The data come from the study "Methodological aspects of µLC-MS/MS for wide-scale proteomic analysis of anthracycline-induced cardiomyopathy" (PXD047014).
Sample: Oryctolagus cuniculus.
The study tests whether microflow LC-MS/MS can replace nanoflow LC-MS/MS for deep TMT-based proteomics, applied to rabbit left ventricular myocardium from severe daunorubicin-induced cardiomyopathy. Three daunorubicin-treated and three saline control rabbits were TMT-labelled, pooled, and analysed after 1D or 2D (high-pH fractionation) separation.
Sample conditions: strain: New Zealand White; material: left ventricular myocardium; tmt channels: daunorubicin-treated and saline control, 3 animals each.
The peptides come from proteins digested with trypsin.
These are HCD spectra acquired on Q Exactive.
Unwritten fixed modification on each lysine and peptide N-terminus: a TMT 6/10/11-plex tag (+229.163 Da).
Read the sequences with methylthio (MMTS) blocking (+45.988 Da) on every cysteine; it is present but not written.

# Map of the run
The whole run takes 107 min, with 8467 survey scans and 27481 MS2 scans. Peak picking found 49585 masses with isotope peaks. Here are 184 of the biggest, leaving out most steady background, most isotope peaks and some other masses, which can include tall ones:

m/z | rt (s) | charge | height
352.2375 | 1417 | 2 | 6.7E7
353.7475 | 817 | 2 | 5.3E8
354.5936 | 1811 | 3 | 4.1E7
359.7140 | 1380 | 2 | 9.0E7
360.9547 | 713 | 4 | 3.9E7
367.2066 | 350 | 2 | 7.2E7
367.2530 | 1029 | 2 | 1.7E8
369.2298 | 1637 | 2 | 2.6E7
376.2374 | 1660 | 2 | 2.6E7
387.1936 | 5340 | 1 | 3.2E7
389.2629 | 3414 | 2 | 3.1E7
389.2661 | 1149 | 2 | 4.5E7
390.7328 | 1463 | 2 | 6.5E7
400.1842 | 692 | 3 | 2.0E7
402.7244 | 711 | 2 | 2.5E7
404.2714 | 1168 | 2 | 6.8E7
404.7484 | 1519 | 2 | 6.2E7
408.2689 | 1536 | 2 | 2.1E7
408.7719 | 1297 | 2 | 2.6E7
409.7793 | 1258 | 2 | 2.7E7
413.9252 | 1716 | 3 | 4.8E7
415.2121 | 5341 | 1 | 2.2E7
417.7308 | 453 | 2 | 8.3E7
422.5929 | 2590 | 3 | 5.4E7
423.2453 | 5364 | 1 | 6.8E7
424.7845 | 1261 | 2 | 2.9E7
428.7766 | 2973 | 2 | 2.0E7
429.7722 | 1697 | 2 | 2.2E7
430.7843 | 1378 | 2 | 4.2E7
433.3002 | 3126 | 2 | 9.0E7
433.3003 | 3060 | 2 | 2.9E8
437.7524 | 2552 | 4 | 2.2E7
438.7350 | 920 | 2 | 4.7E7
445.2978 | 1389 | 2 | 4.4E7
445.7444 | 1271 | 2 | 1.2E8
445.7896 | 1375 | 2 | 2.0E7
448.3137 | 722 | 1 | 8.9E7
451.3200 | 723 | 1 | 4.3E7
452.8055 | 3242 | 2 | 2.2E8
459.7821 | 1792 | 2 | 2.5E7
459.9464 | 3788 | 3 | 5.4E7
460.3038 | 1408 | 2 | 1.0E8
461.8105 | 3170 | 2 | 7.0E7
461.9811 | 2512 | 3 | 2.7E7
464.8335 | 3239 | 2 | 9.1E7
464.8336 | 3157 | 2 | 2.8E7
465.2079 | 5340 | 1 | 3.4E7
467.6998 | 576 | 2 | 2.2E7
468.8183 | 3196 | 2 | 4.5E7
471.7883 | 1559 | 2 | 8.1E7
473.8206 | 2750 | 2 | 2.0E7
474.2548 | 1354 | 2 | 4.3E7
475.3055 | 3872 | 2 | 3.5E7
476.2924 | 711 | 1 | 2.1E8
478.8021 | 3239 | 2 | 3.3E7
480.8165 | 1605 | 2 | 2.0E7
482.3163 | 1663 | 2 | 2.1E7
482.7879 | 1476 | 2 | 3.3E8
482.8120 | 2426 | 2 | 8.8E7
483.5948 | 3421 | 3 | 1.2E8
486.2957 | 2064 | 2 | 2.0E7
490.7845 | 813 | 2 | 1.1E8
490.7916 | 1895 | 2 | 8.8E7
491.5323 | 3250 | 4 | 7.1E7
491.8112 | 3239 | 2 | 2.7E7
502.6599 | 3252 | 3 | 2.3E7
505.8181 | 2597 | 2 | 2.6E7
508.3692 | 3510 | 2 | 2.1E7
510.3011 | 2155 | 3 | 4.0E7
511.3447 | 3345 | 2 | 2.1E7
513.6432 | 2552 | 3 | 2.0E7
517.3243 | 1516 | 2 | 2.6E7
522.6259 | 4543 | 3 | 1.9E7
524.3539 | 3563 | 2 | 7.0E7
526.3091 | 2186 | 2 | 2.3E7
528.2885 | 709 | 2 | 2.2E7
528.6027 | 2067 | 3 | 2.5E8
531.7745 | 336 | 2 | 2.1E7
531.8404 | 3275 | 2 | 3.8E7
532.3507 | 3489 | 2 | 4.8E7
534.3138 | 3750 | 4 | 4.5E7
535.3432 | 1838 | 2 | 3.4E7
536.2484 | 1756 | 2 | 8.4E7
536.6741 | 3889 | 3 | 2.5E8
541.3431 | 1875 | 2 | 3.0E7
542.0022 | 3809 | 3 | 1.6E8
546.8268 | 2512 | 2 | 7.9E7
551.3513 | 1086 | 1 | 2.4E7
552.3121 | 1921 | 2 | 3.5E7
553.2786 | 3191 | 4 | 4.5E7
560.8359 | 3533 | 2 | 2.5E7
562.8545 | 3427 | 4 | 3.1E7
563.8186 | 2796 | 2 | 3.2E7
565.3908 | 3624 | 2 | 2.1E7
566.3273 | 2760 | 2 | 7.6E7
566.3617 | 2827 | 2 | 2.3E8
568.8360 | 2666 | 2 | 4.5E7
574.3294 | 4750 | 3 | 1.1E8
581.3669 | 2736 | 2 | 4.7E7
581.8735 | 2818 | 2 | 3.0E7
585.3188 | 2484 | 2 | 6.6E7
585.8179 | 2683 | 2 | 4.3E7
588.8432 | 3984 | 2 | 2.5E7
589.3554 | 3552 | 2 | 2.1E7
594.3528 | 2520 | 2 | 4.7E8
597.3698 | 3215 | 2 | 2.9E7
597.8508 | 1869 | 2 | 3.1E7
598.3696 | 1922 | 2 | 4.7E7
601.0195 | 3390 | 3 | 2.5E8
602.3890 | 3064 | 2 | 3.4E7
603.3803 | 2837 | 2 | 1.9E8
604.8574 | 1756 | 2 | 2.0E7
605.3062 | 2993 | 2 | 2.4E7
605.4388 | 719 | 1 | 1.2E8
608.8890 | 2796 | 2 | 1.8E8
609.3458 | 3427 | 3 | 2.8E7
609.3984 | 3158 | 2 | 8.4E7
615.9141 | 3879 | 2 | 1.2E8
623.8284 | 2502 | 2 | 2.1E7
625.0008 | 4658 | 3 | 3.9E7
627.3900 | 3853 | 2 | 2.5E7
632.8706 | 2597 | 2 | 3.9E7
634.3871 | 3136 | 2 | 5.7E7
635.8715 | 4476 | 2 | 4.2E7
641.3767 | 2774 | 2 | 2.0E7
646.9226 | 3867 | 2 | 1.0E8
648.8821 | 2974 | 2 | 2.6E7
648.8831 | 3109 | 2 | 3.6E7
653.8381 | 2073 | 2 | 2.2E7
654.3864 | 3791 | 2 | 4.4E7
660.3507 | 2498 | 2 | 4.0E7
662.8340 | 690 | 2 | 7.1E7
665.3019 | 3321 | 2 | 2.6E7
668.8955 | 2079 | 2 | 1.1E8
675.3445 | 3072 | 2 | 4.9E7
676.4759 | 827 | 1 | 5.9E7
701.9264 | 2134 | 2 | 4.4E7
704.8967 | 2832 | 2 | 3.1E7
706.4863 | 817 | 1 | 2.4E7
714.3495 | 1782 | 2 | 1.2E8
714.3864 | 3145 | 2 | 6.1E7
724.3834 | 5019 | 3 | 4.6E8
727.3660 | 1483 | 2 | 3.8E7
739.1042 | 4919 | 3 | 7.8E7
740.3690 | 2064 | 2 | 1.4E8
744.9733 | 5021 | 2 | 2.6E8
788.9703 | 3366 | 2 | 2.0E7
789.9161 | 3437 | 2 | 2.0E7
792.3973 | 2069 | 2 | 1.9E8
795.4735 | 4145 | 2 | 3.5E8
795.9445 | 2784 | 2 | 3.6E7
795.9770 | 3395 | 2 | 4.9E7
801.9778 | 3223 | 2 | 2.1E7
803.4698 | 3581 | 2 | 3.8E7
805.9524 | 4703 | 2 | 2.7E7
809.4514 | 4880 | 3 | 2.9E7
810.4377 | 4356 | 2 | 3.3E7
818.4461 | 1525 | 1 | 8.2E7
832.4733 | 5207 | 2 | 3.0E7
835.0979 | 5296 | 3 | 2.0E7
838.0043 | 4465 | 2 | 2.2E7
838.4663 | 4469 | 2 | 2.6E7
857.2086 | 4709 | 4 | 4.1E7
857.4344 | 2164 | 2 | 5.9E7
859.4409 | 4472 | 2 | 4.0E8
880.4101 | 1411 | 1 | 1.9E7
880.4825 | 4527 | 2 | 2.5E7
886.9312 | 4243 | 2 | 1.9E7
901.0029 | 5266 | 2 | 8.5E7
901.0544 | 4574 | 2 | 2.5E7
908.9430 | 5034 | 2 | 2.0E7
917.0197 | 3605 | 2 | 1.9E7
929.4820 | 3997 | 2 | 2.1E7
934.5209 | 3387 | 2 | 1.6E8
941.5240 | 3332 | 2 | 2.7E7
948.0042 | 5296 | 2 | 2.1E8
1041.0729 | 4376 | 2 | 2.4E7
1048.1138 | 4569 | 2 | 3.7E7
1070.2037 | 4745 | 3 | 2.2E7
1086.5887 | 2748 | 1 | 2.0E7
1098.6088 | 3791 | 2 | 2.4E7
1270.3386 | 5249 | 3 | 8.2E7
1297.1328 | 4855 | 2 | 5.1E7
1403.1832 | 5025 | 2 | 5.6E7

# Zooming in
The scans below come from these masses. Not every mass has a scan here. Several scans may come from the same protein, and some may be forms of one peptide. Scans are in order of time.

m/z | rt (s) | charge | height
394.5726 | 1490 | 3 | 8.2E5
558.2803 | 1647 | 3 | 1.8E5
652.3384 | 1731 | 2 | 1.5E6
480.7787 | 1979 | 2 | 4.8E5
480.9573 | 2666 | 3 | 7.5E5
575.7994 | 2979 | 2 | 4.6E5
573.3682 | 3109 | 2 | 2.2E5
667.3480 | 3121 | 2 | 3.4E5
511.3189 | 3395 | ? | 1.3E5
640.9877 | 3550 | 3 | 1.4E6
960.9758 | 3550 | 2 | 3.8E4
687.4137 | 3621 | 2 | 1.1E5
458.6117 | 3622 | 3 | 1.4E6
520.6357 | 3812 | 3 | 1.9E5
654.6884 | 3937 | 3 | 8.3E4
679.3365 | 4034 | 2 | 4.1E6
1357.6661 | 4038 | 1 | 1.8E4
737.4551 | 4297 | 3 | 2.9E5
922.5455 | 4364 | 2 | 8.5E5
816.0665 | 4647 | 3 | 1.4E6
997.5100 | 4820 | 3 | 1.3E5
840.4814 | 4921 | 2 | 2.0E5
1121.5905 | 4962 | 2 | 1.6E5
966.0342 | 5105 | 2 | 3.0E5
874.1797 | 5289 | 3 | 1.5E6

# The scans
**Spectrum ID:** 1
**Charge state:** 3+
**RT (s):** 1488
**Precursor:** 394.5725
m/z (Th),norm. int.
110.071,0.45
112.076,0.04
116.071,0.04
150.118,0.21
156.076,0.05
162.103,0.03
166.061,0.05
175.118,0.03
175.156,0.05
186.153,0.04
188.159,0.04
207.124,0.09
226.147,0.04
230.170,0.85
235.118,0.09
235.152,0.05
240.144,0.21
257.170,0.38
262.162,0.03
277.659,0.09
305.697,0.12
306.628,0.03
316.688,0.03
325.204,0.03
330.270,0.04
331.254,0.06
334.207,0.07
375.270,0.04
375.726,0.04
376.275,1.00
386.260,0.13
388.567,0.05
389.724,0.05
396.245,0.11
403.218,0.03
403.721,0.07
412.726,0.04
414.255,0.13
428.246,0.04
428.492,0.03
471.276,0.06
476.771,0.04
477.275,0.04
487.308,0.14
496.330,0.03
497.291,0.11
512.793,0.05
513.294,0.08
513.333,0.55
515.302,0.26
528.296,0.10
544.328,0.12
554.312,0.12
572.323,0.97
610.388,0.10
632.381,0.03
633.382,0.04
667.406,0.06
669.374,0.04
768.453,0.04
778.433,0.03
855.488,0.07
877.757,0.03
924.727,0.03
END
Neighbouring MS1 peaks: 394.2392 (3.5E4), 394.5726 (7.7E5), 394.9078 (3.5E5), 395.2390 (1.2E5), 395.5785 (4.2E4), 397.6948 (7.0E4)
Top candidate: PSTGPHK, almost certain, 99%
Protein: 40S ribosomal protein S4 (G1TTD6)
Fragment matches: 376.275 -> y1; 572.323 -> b4; 230.170 -> whole tag; 513.333 -> y2; 110.071 -> immonium H; 257.170 -> y2(2+); 515.302 -> b3; 487.308 -> a3; 414.255 -> b2; 386.260 -> a2; 305.697 -> y3(2+); 554.312 -> b4-H2O; 544.328 -> a4; 396.245 -> b2-H2O; 497.291 -> b3-H2O; 610.388 -> y3; 235.118 -> int PH; 207.124 -> int PH-CO; 334.207 -> y4(2+); 855.488 -> y6; 403.721 -> b6(2+); 667.406 -> y4; 388.567 -> parent-H2O(3+); 428.246 -> y6(2+); 375.726 -> y5-H2O(2+); 768.453 -> y5; 669.374 -> b5

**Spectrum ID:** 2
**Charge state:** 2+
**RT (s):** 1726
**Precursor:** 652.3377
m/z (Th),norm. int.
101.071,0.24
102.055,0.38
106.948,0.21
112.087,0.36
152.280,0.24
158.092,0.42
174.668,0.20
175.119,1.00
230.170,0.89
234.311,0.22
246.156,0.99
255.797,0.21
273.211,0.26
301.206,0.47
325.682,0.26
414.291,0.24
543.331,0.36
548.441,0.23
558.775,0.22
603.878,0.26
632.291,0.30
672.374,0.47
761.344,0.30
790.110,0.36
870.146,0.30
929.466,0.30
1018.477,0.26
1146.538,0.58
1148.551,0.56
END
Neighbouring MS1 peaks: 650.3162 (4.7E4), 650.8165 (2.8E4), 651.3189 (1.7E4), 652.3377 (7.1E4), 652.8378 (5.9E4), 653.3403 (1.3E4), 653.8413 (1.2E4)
Top candidate: no reliable match

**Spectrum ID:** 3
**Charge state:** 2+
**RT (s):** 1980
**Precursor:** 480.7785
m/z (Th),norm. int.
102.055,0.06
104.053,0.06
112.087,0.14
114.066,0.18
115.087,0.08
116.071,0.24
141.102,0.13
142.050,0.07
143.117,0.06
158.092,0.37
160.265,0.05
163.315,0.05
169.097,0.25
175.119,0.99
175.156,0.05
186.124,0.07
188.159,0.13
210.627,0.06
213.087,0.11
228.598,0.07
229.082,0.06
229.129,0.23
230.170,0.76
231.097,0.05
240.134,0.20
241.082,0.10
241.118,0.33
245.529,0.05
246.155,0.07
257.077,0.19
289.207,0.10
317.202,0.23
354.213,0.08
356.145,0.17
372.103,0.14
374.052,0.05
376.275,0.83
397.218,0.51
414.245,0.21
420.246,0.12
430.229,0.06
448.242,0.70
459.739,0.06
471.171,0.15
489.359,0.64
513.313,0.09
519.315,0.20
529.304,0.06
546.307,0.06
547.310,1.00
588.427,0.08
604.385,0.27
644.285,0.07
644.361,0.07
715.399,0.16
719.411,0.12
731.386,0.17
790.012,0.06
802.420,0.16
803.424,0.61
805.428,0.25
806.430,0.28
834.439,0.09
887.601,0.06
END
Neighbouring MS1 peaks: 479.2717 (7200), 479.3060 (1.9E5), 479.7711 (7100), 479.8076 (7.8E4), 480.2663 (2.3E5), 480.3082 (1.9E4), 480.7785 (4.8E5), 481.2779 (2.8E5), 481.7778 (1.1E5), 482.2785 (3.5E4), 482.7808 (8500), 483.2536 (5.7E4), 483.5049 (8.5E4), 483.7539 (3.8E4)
Top candidate: SMVPAAR, almost certain, 98%
Protein: Isochorismatase-like domain-containing protein (A0A5F9D2H0)
Fragment matches: 547.310 -> b3; 175.119 -> y1; 230.170 -> whole tag; 448.242 -> b2; 397.218 -> y4-NH3; 158.092 -> y1-NH3; 317.202 -> b1; 229.129 -> y2-NH3; 414.245 -> y4; 519.315 -> a3; 240.134 -> int PAA; 715.399 -> b5; 112.087 -> immonium R-NH3; 420.246 -> a2; 289.207 -> a1; 513.313 -> y5; 644.361 -> b4; 246.155 -> y2; 529.304 -> b3-H2O; 430.229 -> b2-H2O; 104.053 -> immonium M

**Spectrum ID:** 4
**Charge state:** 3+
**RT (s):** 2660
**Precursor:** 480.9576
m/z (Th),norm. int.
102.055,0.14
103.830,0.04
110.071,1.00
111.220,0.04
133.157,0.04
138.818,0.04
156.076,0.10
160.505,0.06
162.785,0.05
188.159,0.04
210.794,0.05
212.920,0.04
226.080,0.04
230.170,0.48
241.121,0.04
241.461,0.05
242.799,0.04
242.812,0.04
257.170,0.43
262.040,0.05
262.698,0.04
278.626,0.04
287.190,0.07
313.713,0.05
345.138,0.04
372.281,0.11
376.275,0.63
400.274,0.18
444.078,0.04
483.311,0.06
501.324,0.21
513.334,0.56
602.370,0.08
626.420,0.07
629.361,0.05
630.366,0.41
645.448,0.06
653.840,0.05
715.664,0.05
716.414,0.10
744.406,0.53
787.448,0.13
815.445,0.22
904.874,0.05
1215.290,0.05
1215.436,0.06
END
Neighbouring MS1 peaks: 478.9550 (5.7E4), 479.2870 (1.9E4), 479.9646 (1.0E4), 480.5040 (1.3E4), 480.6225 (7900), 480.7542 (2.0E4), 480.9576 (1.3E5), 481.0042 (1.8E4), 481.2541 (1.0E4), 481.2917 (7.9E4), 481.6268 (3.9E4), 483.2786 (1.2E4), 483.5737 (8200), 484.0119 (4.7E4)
Top candidate: GITENALHK, almost certain, 99%
Protein: N-acetyltaurine hydrolase (PTER, G1SGJ7)
Fragment matches: 110.071 -> immonium H; 376.275 -> y1; 513.334 -> y2; 744.406 -> b5; 230.170 -> whole tag; 257.170 -> y2(2+); 630.366 -> b4; 815.445 -> b6; 501.324 -> b3; 400.274 -> b2; 102.055 -> immonium E; 787.448 -> a6; 372.281 -> a2; 716.414 -> a5; 602.370 -> a4; 626.420 -> y3; 287.190 -> b1; 483.311 -> b3-H2O; 313.713 -> y3(2+); 345.138 -> int TEN

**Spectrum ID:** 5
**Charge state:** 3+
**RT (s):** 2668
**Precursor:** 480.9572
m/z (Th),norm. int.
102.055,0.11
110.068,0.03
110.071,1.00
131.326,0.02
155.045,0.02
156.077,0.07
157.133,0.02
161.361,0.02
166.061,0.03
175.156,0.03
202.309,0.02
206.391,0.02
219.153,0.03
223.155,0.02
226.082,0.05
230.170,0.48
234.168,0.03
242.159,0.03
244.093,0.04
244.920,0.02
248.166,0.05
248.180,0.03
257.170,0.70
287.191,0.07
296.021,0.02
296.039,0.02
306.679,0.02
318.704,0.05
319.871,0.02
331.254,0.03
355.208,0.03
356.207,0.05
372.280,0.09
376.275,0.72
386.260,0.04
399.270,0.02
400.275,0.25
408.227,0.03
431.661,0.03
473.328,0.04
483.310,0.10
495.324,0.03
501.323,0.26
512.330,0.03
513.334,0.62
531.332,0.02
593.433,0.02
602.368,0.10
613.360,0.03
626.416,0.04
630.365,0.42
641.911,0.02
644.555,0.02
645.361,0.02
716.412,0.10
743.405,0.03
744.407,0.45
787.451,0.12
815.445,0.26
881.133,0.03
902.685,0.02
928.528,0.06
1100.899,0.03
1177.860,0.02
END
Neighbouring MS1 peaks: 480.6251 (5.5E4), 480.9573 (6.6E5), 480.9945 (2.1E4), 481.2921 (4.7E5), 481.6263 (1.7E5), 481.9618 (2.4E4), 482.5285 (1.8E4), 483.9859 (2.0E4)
The same precursor as scan 4 and at about the same time. The peaks in common include that scan's b3, b4, b5, b6, y1, y2, y2(2+) and y3.
Top candidate: GITENALHK, almost certain, 99%
Protein: N-acetyltaurine hydrolase (PTER, G1SGJ7)
Fragment matches: 110.071 -> immonium H; 376.275 -> y1; 257.170 -> y2(2+); 513.334 -> y2; 230.170 -> whole tag; 744.407 -> b5; 630.365 -> b4; 501.323 -> b3; 815.445 -> b6; 400.275 -> b2; 787.451 -> a6; 102.055 -> immonium E; 483.310 -> b3-H2O; 716.412 -> a5; 602.368 -> a4; 372.280 -> a2; 287.191 -> b1; 928.528 -> b7; 226.082 -> int EN-H2O; 626.416 -> y3; 473.328 -> a3; 244.093 -> int EN; 495.324 -> y2-H2O

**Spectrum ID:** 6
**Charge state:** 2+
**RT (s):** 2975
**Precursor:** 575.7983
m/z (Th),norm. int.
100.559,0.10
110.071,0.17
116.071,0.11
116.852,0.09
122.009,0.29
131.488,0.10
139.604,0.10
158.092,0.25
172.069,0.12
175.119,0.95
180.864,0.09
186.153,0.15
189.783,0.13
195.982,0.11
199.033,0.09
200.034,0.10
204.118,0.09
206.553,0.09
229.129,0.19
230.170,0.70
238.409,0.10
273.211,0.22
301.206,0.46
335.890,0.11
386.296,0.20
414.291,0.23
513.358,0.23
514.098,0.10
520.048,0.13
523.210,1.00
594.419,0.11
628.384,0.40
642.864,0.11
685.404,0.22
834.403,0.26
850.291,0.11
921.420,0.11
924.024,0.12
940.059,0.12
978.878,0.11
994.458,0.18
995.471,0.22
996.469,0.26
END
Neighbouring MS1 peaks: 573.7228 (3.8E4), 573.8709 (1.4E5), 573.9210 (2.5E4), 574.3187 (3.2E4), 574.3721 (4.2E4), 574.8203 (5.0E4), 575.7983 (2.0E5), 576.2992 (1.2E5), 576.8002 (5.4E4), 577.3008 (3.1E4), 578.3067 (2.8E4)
Top candidate: ALVDGCAAR, almost certain, 99%
Protein: Alpha-1 type V collagen (COL5A1, Q8WN09)
Fragment matches: 523.210 -> y5; 175.119 -> y1; 230.170 -> whole tag; 301.206 -> b1; 628.384 -> b4; 834.403 -> b6; 158.092 -> y1-NH3; 414.291 -> b2; 513.358 -> b3; 685.404 -> b5; 273.211 -> a1; 386.296 -> a2; 229.129 -> y2-NH3

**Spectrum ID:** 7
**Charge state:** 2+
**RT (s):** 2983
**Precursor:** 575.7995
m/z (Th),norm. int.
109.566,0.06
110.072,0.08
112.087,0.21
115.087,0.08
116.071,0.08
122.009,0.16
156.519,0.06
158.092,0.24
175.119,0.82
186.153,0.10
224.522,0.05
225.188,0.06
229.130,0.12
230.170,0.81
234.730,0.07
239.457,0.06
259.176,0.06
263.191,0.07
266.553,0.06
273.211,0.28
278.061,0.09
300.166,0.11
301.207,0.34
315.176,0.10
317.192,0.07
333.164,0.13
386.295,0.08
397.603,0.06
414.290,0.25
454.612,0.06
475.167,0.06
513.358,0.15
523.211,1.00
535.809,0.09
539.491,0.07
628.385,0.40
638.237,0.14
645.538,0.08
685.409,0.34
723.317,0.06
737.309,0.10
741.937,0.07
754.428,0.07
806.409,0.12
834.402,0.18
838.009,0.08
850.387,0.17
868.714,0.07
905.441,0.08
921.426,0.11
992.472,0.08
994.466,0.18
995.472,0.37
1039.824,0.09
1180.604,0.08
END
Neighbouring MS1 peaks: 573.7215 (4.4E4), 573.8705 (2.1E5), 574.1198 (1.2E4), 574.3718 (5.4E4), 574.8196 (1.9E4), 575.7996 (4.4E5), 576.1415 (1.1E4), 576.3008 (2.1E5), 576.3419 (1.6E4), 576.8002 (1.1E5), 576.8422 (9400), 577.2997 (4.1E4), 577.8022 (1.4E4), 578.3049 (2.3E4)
Same precursor as scan 6 and at about the same time. The peaks in common include scan 6's b1, b2, b3, b4, b5, b6, y1 and y5.
Top candidate: ALVDGCAAR, almost certain, 99%
Protein: Alpha-1 type V collagen (COL5A1, Q8WN09)
Fragment matches: 523.211 -> y5; 175.119 -> y1; 230.170 -> whole tag; 628.385 -> b4; 685.409 -> b5; 301.207 -> b1; 273.211 -> a1; 414.290 -> b2; 158.092 -> y1-NH3; 112.087 -> immonium R-NH3; 834.402 -> b6; 850.387 -> y8; 513.358 -> b3; 638.237 -> y6; 806.409 -> a6; 229.130 -> y2-NH3; 300.166 -> y3-NH3; 737.309 -> y7; 278.061 -> int GCA; 905.441 -> b7; 386.295 -> a2; 317.192 -> y3

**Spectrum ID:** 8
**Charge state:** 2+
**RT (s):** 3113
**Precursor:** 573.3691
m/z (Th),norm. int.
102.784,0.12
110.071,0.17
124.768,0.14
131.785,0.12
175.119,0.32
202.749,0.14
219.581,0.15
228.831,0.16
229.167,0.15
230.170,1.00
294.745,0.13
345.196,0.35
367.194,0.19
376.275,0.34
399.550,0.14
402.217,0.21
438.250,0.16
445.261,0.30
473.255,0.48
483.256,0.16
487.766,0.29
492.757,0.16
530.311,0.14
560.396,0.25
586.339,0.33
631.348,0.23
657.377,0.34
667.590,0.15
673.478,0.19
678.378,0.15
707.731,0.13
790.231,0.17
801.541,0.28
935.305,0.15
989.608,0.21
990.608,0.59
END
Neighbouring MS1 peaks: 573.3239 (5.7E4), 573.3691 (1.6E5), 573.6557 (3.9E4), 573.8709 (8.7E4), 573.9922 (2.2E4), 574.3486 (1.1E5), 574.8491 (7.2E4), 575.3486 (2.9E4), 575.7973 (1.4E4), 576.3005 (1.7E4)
Top candidate: DGALALK, almost certain, 99%
Protein: VWFA domain-containing protein (A0A5F9C4J3)
Fragment matches: 230.170 -> whole tag; 473.255 -> b3; 345.196 -> b1; 657.377 -> b5; 376.275 -> y1; 586.339 -> b4; 445.261 -> a3; 801.541 -> y6; 560.396 -> y3; 402.217 -> b2; 673.478 -> y4

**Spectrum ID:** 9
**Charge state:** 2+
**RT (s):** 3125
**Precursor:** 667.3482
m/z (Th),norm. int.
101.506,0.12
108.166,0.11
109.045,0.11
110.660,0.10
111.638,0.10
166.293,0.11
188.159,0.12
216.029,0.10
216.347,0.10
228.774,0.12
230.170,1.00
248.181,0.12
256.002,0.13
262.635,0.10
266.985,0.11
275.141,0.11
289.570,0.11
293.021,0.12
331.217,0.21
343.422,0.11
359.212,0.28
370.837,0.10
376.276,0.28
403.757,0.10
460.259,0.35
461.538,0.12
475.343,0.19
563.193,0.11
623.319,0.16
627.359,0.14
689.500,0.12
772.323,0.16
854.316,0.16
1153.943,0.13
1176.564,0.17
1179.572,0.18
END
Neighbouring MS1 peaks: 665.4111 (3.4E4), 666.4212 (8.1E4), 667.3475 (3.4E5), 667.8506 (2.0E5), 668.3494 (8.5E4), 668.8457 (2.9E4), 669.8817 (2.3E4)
Top candidate: ETYCSVK, highly likely, 85%
Protein: Fibronectin type III and SPRY domain containing 2 (FSD2, G1TTF2)
Fragment matches: 230.170 -> whole tag; 460.259 -> b2; 376.276 -> y1; 359.212 -> b1; 331.217 -> a1; 475.343 -> y2; 623.319 -> b3; 772.323 -> b4

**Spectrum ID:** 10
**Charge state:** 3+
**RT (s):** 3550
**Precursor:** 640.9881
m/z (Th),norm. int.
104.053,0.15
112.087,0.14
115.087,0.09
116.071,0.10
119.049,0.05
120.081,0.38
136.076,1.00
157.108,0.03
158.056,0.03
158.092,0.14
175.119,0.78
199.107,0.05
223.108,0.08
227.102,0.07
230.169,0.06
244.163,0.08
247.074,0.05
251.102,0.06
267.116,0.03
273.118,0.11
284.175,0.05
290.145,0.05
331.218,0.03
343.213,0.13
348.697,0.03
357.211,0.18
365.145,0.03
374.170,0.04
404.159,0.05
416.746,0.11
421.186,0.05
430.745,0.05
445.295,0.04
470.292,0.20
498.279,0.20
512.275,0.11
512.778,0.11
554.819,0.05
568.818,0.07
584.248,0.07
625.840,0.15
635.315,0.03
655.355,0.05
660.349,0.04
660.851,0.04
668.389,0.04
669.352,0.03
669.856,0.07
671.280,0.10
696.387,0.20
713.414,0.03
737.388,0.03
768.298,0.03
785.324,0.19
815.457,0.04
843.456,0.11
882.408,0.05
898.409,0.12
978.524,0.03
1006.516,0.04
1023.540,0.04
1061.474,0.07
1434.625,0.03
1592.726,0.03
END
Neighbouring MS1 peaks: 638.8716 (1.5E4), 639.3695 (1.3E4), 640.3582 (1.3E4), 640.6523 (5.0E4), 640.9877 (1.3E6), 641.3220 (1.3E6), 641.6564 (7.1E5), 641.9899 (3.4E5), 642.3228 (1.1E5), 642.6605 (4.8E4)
Top candidate: TRPEFYLNSYMDR, almost certain, 99%
Protein: VWFA domain-containing protein (A0A5F9C4J3)
Fragment matches: 136.076 -> immonium Y; 175.119 -> y1; 120.081 -> immonium F; 470.292 -> b2-NH3; 696.387 -> b4-NH3; 785.324 -> y6; 357.211 -> b4(2+); 625.840 -> b8(2+); 104.053 -> immonium M; 112.087 -> immonium R-NH3; 158.092 -> y1-NH3; 898.409 -> y7; 843.456 -> b5-NH3; 512.778 -> b6(2+) M+1; 273.118 -> y2-NH3; 512.275 -> b6(2+); 671.280 -> y5; 244.163 -> b2(2+); 223.108 -> int SY-CO; 227.102 -> int PE; 1061.474 -> y8; 568.818 -> b7(2+); 584.248 -> y4; 230.169 -> whole tag; 251.102 -> int SY; 290.145 -> y2; 199.107 -> int PE-CO; 247.074 -> int MD; 430.745 -> b5(2+); 284.175 -> b3-NH3(2+); 404.159 -> y3-NH3; 421.186 -> y3; 660.851 -> b9-H2O(2+) M+1; 1023.540 -> b6; 660.349 -> b9-H2O(2+); 1006.516 -> b6-NH3; 374.170 -> int PEF; 157.108 -> y1-H2O; 768.298 -> y6-NH3; 669.352 -> b9(2+); 365.145 -> int NSY; 1434.625 -> y11; 348.697 -> b4-NH3(2+); 713.414 -> b4; 331.218 -> b1; 635.315 -> parent-NH3(3+)

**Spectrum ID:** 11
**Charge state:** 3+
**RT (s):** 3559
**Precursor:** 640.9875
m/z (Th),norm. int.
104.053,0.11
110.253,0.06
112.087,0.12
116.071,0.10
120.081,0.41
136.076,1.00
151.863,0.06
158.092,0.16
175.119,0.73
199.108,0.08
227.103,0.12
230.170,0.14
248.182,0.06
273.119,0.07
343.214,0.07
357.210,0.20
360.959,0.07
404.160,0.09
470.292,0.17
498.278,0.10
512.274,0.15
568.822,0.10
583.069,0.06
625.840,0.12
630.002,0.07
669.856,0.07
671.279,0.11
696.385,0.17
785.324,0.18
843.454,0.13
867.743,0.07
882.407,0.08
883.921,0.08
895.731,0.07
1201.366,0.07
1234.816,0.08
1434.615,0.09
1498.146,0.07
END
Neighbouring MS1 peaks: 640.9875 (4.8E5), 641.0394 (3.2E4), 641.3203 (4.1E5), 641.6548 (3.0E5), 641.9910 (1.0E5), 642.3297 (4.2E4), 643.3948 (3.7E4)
Same precursor as scan 10 and at about the same time. The peaks in common include scan 10's b4(2+), b6(2+), b7(2+), b8(2+), y1, y5 and y6.
Top candidate: TRPEFYLNSYMDR, almost certain, 99%
Protein: VWFA domain-containing protein (A0A5F9C4J3)
Fragment matches: 136.076 -> immonium Y; 175.119 -> y1; 120.081 -> immonium F; 357.210 -> b4(2+); 785.324 -> y6; 470.292 -> b2-NH3; 696.385 -> b4-NH3; 158.092 -> y1-NH3; 512.274 -> b6(2+); 230.170 -> whole tag; 843.454 -> b5-NH3; 112.087 -> immonium R-NH3; 625.840 -> b8(2+); 227.103 -> int PE; 104.053 -> immonium M; 671.279 -> y5; 568.822 -> b7(2+); 404.160 -> y3-NH3; 199.108 -> int PE-CO; 273.119 -> y2-NH3

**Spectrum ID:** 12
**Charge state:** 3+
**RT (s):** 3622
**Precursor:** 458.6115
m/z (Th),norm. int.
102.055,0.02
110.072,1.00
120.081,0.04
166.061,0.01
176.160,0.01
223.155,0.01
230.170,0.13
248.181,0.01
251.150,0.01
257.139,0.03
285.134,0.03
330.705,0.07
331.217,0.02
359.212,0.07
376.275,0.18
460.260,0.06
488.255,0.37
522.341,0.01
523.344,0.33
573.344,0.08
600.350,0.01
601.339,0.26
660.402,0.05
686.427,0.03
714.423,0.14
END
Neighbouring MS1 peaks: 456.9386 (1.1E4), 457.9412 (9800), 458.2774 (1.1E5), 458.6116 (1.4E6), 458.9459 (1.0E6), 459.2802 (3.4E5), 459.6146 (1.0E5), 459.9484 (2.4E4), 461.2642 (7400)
Top candidate: EELLHFK, highly likely, 95% or EEIIHFK, less likely, 5%
Leucine and isoleucine cannot be told apart here.
Protein: N-acetyltaurine hydrolase (PTER, G1SGJ7)
Fragment matches (best match): 110.072 -> immonium H; 488.255 -> b2; 523.344 -> y2; 601.339 -> b3; 376.275 -> y1; 714.423 -> b4; 230.170 -> whole tag; 573.344 -> a3; 359.212 -> b1; 330.705 -> y3(2+); 460.260 -> a2; 660.402 -> y3; 120.081 -> immonium F; 686.427 -> a4; 257.139 -> int HF-CO; 285.134 -> int HF; 331.217 -> a1; 102.055 -> immonium E; 251.150 -> int LH; 223.155 -> int LH-CO

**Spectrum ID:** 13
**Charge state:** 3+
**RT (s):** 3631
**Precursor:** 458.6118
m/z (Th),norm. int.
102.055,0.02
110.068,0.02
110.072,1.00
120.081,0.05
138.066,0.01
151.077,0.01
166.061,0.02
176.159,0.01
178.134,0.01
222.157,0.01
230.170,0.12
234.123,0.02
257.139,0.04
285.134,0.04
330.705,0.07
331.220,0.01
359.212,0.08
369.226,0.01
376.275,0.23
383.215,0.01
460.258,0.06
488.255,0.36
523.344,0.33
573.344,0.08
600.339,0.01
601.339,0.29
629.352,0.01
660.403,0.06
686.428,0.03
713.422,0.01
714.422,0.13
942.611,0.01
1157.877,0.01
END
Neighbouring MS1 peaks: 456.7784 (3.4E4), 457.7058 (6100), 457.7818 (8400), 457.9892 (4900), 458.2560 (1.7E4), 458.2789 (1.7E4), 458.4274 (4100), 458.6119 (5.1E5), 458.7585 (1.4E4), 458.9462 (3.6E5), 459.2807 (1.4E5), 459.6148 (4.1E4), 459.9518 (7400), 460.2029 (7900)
The same precursor as scan 12 and at about the same time. The peaks in common include that scan's b1, b2, b3, b4, y1, y2, y3 and y3(2+).
Top candidate: EELLHFK, highly likely, 95% or EEIIHFK, less likely, 5%
Leucine and isoleucine cannot be told apart here.
Protein: N-acetyltaurine hydrolase (PTER, G1SGJ7)
Fragment matches (best match): 110.072 -> immonium H; 488.255 -> b2; 523.344 -> y2; 601.339 -> b3; 376.275 -> y1; 714.422 -> b4; 230.170 -> whole tag; 573.344 -> a3; 359.212 -> b1; 330.705 -> y3(2+); 660.403 -> y3; 460.258 -> a2; 120.081 -> immonium F; 285.134 -> int HF; 257.139 -> int HF-CO; 686.428 -> a4; 102.055 -> immonium E; 331.220 -> a1

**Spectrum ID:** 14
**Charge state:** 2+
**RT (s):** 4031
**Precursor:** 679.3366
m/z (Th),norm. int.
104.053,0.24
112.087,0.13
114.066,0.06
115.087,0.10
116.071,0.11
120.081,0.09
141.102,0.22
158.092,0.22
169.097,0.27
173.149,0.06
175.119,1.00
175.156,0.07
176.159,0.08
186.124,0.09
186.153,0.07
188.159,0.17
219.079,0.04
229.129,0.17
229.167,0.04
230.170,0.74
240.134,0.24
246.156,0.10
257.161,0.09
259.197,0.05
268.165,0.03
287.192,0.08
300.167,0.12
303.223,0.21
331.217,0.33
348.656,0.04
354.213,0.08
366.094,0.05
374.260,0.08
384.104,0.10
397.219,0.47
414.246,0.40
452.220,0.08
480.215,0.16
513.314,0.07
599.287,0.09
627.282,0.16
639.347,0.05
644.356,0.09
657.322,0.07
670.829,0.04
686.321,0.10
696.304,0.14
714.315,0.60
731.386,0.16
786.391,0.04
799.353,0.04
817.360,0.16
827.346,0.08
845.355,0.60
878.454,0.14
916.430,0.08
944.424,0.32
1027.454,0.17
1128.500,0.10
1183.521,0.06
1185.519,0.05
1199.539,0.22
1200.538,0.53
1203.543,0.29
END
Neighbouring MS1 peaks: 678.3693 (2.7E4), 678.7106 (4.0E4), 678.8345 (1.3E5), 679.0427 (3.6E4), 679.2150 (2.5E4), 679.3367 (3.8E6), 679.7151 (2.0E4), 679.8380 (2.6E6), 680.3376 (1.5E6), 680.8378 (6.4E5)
Against scan 3, the neutral mass is about 397.12 Da heavier. Recurring here: scan 3's y1, y2, y4 and y5. Moved by the same mass: scan 3's b1 to 714.315 (b4 here), b2 to 845.355 (b5 here), b3 to 944.424 (b6 here).
Top candidate: TCFSMVPAAR, almost certain, 99%
Protein: Isochorismatase-like domain-containing protein (A0A5F9D2H0)
Fragment matches: 175.119 -> y1; 230.170 -> whole tag; 845.355 -> b5; 714.315 -> b4; 397.219 -> y4-NH3; 414.246 -> y4; 331.217 -> b1; 944.424 -> b6; 169.097 -> int PA; 104.053 -> immonium M; 240.134 -> int PAA; 141.102 -> int PA-CO; 158.092 -> y1-NH3; 303.223 -> a1; 1027.454 -> y9; 229.129 -> y2-NH3; 627.282 -> b3; 731.386 -> y7; 817.360 -> a5; 480.215 -> b2; 696.304 -> b4-H2O; 878.454 -> y8; 112.087 -> immonium R-NH3; 300.167 -> y3-NH3; 686.321 -> a4; 246.156 -> y2; 384.104 -> int CFS; 120.081 -> immonium F; 599.287 -> a3; 257.161 -> y5(2+); 644.356 -> y6; 916.430 -> a6; 827.346 -> b5-H2O; 452.220 -> a2; 513.314 -> y5; 366.094 -> int CFS-H2O; 219.079 -> int SM; 268.165 -> int VPA

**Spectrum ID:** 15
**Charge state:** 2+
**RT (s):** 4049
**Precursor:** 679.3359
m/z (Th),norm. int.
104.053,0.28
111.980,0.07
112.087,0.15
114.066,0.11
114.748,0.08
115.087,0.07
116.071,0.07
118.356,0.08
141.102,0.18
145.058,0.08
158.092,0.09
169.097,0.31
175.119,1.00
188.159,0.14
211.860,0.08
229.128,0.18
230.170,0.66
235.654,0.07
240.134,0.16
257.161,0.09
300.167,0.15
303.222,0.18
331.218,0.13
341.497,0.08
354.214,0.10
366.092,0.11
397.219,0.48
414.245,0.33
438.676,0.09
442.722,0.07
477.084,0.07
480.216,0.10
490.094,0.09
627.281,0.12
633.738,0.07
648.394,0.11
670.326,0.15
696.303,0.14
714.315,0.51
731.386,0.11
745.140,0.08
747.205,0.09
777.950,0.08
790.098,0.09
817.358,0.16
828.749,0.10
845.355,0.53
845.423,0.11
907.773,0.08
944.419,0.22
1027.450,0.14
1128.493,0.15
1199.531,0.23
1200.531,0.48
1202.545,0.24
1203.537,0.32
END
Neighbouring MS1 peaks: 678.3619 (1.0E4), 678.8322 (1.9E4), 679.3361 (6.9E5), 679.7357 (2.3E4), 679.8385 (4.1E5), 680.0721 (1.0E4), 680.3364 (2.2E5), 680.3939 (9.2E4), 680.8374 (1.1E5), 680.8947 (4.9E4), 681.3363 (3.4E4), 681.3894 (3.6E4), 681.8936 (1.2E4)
The same precursor as scan 14 and at about the same time. Shared peaks include scan 14's b4, b5, b6, y1, y4, y5(2+), y7 and y9.
Top candidate: TCFSMVPAAR, almost certain, 99%
Protein: Isochorismatase-like domain-containing protein (A0A5F9D2H0)
Fragment matches: 175.119 -> y1; 230.170 -> whole tag; 845.355 -> b5; 714.315 -> b4; 397.219 -> y4-NH3; 414.245 -> y4; 169.097 -> int PA; 104.053 -> immonium M; 944.419 -> b6; 229.128 -> y2-NH3; 141.102 -> int PA-CO; 303.222 -> a1; 240.134 -> int PAA; 817.358 -> a5; 112.087 -> immonium R-NH3; 300.167 -> y3-NH3; 670.326 -> parent-H2O(2+); 696.303 -> b4-H2O; 1027.450 -> y9; 331.218 -> b1; 627.281 -> b3; 731.386 -> y7; 480.216 -> b2; 158.092 -> y1-NH3; 257.161 -> y5(2+)

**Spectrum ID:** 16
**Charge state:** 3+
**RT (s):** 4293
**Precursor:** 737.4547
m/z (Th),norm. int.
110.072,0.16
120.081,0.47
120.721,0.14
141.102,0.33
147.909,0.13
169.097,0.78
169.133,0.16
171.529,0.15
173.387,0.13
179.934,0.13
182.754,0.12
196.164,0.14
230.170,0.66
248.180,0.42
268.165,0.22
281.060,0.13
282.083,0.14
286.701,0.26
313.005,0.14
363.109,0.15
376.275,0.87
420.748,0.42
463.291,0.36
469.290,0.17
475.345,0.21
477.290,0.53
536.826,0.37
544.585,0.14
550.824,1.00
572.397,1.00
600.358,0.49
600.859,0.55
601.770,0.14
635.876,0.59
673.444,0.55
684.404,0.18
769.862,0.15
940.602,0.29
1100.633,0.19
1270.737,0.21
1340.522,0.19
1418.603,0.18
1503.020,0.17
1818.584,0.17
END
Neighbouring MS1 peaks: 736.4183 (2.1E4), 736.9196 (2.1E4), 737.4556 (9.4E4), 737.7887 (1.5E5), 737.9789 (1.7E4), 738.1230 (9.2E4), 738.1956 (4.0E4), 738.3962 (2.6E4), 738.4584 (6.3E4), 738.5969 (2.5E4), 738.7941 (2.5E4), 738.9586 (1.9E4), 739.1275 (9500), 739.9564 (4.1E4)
Top candidate: GRPVNSLFVAPAVTPVK, almost certain, 99%
Protein: Acid sphingomyelinase-like phosphodiesterase (SMPDL3A, G1SFK1)
Fragment matches: 550.824 -> b8(2+); 572.397 -> y3; 376.275 -> y1; 169.097 -> int AP; 230.170 -> whole tag; 635.876 -> b10(2+); 673.444 -> y4; 600.859 -> b9(2+) M+1; 477.290 -> b7(2+); 600.358 -> b9(2+); 120.081 -> immonium F; 420.748 -> b6(2+); 141.102 -> int AP-CO; 940.602 -> y7; 286.701 -> y3(2+); 268.165 -> int VAP; 1270.737 -> b10; 475.345 -> y2; 1100.633 -> b8; 684.404 -> b11(2+)

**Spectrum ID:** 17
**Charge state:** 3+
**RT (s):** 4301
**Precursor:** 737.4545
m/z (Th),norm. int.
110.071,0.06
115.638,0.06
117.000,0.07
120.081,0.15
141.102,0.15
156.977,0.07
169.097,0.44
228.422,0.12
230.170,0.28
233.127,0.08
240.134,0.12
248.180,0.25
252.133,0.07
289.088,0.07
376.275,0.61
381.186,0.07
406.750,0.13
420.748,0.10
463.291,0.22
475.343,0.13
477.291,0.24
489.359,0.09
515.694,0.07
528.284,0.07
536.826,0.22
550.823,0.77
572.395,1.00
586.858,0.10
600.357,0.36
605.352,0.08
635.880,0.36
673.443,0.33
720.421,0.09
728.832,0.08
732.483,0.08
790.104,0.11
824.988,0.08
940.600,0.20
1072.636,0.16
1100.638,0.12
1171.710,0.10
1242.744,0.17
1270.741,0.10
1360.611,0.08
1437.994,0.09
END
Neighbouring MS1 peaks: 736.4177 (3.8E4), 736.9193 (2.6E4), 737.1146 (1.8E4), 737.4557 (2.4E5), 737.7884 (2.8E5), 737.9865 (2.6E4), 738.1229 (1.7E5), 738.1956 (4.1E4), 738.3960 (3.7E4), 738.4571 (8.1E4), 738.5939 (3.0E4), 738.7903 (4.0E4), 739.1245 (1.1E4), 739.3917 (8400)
The same precursor as scan 16 and at about the same time. Recurring here: scan 16's b9(2+), b10, b10(2+), y1, y2, y3, y4 and y7.
Top candidate: GRPVNSLFVAPAVTPVK, almost certain, 99%
Protein: Acid sphingomyelinase-like phosphodiesterase (SMPDL3A, G1SFK1)
Fragment matches: 572.395 -> y3; 550.823 -> b8(2+); 376.275 -> y1; 169.097 -> int AP; 635.880 -> b10(2+); 600.357 -> b9(2+); 673.443 -> y4; 230.170 -> whole tag; 477.291 -> b7(2+); 940.600 -> y7; 1242.744 -> a10; 120.081 -> immonium F; 141.102 -> int AP-CO; 475.343 -> y2; 240.134 -> int APA; 1100.638 -> b8; 1270.741 -> b10; 420.748 -> b6(2+)

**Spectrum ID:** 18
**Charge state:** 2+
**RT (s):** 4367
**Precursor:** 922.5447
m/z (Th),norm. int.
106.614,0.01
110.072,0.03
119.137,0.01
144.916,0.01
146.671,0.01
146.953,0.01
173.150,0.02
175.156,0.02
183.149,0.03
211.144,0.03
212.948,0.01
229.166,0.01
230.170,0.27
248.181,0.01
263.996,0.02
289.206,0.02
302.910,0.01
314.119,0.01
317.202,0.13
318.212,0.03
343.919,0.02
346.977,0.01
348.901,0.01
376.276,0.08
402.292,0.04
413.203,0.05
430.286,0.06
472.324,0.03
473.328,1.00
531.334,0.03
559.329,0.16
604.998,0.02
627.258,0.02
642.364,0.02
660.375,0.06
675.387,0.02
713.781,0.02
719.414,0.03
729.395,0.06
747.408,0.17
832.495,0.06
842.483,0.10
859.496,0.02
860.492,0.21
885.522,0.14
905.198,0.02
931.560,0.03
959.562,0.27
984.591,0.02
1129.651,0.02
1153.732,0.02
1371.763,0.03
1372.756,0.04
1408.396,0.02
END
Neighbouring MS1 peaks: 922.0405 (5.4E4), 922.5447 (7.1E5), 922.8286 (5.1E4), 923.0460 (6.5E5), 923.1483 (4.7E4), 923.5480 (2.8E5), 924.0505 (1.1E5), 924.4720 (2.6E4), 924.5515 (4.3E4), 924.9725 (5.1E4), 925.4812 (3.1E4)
Top candidate: SLETSLVPLSDPK, almost certain, 99%
Protein: Galactokinase (GALK1, G1T8H3)
Fragment matches: 473.328 -> y2; 959.562 -> b7; 230.170 -> whole tag; 860.492 -> b6; 747.408 -> b5; 559.329 -> b3; 885.522 -> y6; 317.202 -> b1; 842.483 -> b6-H2O; 376.276 -> y1; 832.495 -> a6; 660.375 -> b4; 430.286 -> b2; 729.395 -> b5-H2O; 413.203 -> int PLSD; 1372.756 -> b11 M+1; 402.292 -> a2; 531.334 -> a3; 183.149 -> int PL-CO; 1371.763 -> b11; 211.144 -> int PL; 719.414 -> a5; 931.560 -> a7; 642.364 -> b4-H2O; 984.591 -> y7; 675.387 -> y4; 289.206 -> a1

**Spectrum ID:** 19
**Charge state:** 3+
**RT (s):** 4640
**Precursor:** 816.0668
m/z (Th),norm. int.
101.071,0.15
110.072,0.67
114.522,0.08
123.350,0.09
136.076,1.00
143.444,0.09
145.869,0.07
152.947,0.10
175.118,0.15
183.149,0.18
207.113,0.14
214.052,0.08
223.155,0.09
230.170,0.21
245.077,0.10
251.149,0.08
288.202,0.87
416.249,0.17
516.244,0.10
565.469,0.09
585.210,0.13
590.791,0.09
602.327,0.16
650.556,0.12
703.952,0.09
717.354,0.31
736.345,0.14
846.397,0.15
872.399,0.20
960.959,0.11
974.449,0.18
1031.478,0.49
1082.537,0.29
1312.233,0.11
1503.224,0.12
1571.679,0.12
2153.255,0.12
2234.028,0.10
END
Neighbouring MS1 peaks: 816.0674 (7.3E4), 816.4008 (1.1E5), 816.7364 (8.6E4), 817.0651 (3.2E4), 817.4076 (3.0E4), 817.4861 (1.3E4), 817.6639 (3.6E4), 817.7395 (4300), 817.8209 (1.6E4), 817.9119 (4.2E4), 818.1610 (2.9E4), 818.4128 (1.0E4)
Top candidate: WWDEQGVYAPLHSMNDLR, almost certain, 99%
Protein: Ubiquinone biosynthesis O-methyltransferase, mitochondrial (COQ3, A0A5F9CKT2)
Fragment matches: 136.076 -> immonium Y; 288.202 -> y2; 110.072 -> immonium H; 1031.478 -> b6; 717.354 -> b3; 1082.537 -> y9; 230.170 -> whole tag; 872.399 -> y7; 974.449 -> b5; 416.249 -> b1; 602.327 -> b2; 101.071 -> immonium Q; 846.397 -> b4; 175.118 -> y1; 245.077 -> int DE; 223.155 -> int LH-CO; 251.149 -> int LH

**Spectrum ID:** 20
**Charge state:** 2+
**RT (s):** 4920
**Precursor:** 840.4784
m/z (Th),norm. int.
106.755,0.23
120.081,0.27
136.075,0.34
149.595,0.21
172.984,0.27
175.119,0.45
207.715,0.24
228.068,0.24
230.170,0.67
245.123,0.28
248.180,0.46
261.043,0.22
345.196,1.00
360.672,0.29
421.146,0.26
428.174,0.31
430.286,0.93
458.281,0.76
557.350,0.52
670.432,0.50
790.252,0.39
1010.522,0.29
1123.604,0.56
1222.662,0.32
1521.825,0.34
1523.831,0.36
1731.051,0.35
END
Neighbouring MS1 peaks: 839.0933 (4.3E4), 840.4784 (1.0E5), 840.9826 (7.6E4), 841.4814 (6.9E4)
Top candidate: DIVLVAYSALGSSR, more likely than not, 75%
Protein: a variant or close relative of 3alpha/17beta/20alpha-hydroxysteroid dehydrogenase (AKR1C32, T2HVY9), if the peptide is right
Fragment matches: 345.196 -> b1; 430.286 -> a2; 458.281 -> b2; 230.170 -> whole tag; 1123.604 -> y11; 557.350 -> b3; 670.432 -> b4; 175.119 -> y1; 136.075 -> immonium Y; 1222.662 -> y12; 1010.522 -> y10; 245.123 -> y2-NH3

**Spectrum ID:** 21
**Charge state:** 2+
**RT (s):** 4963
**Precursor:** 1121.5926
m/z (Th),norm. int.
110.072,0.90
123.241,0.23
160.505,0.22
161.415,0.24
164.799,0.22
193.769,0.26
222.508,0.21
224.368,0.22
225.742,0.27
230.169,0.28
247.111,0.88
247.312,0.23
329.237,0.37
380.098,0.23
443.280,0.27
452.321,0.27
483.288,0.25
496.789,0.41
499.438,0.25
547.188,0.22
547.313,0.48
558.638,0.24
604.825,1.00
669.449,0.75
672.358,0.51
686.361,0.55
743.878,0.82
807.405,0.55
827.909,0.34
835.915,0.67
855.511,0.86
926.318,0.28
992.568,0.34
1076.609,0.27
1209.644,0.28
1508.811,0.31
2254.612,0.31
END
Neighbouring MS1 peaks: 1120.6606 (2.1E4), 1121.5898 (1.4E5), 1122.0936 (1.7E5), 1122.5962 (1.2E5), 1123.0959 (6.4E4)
Top candidate: VNLIGEHTDYNQGLVLPM, almost certain, 99%
Protein: Galactokinase (GALK1, G1T8H3)
Fragment matches: 604.825 -> b9(2+); 110.072 -> immonium H; 247.111 -> y2; 855.511 -> b6; 669.449 -> b4; 835.915 -> b13(2+); 686.361 -> b10(2+); 807.405 -> b12(2+); 329.237 -> b1; 992.568 -> b7; 230.169 -> whole tag; 443.280 -> b2

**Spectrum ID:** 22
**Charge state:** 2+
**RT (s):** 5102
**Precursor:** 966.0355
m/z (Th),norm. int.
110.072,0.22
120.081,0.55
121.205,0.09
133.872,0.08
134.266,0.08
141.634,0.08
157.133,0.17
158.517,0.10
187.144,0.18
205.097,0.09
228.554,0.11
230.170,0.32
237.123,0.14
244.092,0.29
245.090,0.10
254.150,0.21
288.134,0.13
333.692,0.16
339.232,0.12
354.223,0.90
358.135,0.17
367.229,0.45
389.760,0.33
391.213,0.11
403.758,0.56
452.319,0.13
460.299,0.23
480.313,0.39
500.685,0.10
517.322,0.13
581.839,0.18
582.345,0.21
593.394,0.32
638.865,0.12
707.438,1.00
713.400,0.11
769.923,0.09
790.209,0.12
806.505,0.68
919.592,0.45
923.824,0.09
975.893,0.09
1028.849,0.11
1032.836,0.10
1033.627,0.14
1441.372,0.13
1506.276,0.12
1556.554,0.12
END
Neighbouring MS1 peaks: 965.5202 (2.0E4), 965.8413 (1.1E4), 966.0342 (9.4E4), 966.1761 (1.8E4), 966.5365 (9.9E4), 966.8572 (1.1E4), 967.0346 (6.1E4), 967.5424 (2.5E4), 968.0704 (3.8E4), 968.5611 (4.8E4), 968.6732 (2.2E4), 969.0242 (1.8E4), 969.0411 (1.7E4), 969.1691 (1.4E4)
Top candidate: HLLNVINENFGTLAF, almost certain, 99%
Protein: Methionine aminopeptidase 2 (METAP2, G1U6X4)
Fragment matches: 707.438 -> b4; 806.505 -> b5; 120.081 -> immonium F; 367.229 -> b1; 919.592 -> b6; 480.313 -> b2; 593.394 -> b3; 230.170 -> whole tag; 244.092 -> int NE; 110.072 -> immonium H; 582.345 -> b8(2+) M+1; 581.839 -> b8(2+); 358.135 -> int NEN; 237.123 -> y2; 1033.627 -> b7; 517.322 -> b7(2+); 452.319 -> a2; 638.865 -> b9(2+); 339.232 -> a1; 205.097 -> int FG

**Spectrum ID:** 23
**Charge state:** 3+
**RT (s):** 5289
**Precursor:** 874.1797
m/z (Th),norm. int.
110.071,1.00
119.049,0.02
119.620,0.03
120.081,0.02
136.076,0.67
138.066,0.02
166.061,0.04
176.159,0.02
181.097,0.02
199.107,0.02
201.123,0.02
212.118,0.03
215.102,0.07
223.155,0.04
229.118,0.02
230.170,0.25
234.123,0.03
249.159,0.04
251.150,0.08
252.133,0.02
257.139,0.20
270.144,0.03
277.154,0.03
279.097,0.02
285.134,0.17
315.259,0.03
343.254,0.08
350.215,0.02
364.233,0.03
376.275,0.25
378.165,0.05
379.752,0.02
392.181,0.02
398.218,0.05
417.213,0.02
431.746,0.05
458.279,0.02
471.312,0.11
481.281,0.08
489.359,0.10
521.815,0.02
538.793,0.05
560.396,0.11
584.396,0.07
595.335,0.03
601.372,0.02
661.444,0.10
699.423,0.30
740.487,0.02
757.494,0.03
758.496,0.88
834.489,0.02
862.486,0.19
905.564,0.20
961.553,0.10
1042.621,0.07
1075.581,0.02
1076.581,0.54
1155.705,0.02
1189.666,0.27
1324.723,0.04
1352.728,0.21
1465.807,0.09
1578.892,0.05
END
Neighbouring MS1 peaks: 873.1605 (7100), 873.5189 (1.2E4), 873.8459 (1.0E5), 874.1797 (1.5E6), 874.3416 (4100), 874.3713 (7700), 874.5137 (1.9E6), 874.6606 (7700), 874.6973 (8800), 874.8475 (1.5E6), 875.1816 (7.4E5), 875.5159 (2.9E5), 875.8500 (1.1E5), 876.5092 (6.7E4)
Top candidate: LQLDYVDLYIIHFPTALK, almost certain, 99%
Protein: 3alpha/17beta/20alpha-hydroxysteroid dehydrogenase (AKR1C32, T2HVY9)
Fragment matches: 110.071 -> immonium H; 758.496 -> y5; 136.076 -> immonium Y; 1076.581 -> b7; 699.423 -> b4; 1189.666 -> b8; 230.170 -> whole tag; 376.275 -> y1; 1352.728 -> b9; 905.564 -> y6; 257.139 -> int HF-CO; 862.486 -> b5; 285.134 -> int HF; 560.396 -> y3; 471.312 -> b2; 489.359 -> y2; 961.553 -> b6; 661.444 -> y4; 1465.807 -> b10; 251.150 -> int IH; 343.254 -> b1; 215.102 -> int VD; 1042.621 -> y7; 584.396 -> b3; 398.218 -> int IHF; 1578.892 -> b11; 378.165 -> int DYV; 249.159 -> int LY-CO; 223.155 -> int IH-CO; 270.144 -> int PTA; 277.154 -> int LY; 315.259 -> a1; 364.233 -> int IIH; 120.081 -> immonium F; 379.752 -> y5(2+); 252.133 -> int PTA-H2O; 229.118 -> int LD; 199.107 -> int PT; 1155.705 -> y8; 201.123 -> int LD-CO; 279.097 -> int DY; 834.489 -> a5; 392.181 -> int LDY; 740.487 -> y5-H2O; 417.213 -> int FPTA; 181.097 -> int PT-H2O; 521.815 -> y7(2+)

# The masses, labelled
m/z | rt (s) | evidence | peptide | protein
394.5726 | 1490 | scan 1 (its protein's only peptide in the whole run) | PSTGPHK | 40S ribosomal protein S4 (G1TTD6) (rests on one peptide)
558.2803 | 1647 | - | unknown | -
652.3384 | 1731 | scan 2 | unknown | -
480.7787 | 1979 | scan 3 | SMVPAAR | Isochorismatase-like domain-containing protein (A0A5F9D2H0)
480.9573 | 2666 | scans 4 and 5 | GITENALHK | PTER
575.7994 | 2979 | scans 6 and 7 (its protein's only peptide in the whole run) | ALVDGCAAR | COL5A1 (rests on one peptide)
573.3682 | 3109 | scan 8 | DGALALK | VWFA domain-containing protein (A0A5F9C4J3)
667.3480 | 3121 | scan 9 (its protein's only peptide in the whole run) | ETYCSVK | FSD2 (rests on one peptide)
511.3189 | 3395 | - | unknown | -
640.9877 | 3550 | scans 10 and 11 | TRPEFYLNSYMDR | VWFA domain-containing protein (A0A5F9C4J3)
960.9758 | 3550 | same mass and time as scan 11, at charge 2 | TRPEFYLNSYMDR | VWFA domain-containing protein (A0A5F9C4J3)
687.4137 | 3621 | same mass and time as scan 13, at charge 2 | EELLHFK | PTER
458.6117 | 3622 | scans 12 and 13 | EELLHFK | PTER
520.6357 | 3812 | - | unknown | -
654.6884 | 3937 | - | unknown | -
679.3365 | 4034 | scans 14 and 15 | TCFSMVPAAR | Isochorismatase-like domain-containing protein (A0A5F9D2H0)
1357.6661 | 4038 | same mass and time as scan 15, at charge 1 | TCFSMVPAAR | Isochorismatase-like domain-containing protein (A0A5F9D2H0)
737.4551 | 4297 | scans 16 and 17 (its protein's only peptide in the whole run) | GRPVNSLFVAPAVTPVK | SMPDL3A (rests on one peptide)
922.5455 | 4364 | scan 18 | SLETSLVPLSDPK | GALK1
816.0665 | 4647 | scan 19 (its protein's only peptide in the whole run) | WWDEQGVYAPLHSMNDLR | COQ3 (rests on one peptide)
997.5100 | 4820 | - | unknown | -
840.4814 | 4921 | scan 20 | DIVLVAYSALGSSR (uncertain) | a variant or close relative of AKR1C32, if the peptide is right
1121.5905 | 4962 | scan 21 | VNLIGEHTDYNQGLVLPM | GALK1
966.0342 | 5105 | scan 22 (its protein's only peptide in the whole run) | HLLNVINENFGTLAF | METAP2 (rests on one peptide)
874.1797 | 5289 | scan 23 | LQLDYVDLYIIHFPTALK | AKR1C32

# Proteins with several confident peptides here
- Scans 3, 14 and 15: 2 peptides of Isochorismatase-like domain-containing protein (A0A5F9D2H0). These scans cover residues 299-308 of its 450 residues.
- Scans 4, 5, 12 and 13: 2 peptides of N-acetyltaurine hydrolase (PTER, G1SGJ7). These scans cover residues 82-88 and 328-336 of its 349 residues.
- Scans 8, 10 and 11: 2 peptides of VWFA domain-containing protein (A0A5F9C4J3). These scans cover residues 158-164 and 870-882 of its 1157 residues.
- Scans 18 and 21: 2 peptides of Galactokinase (GALK1, G1T8H3). These scans cover residues 205-222 and 372-384 of its 559 residues.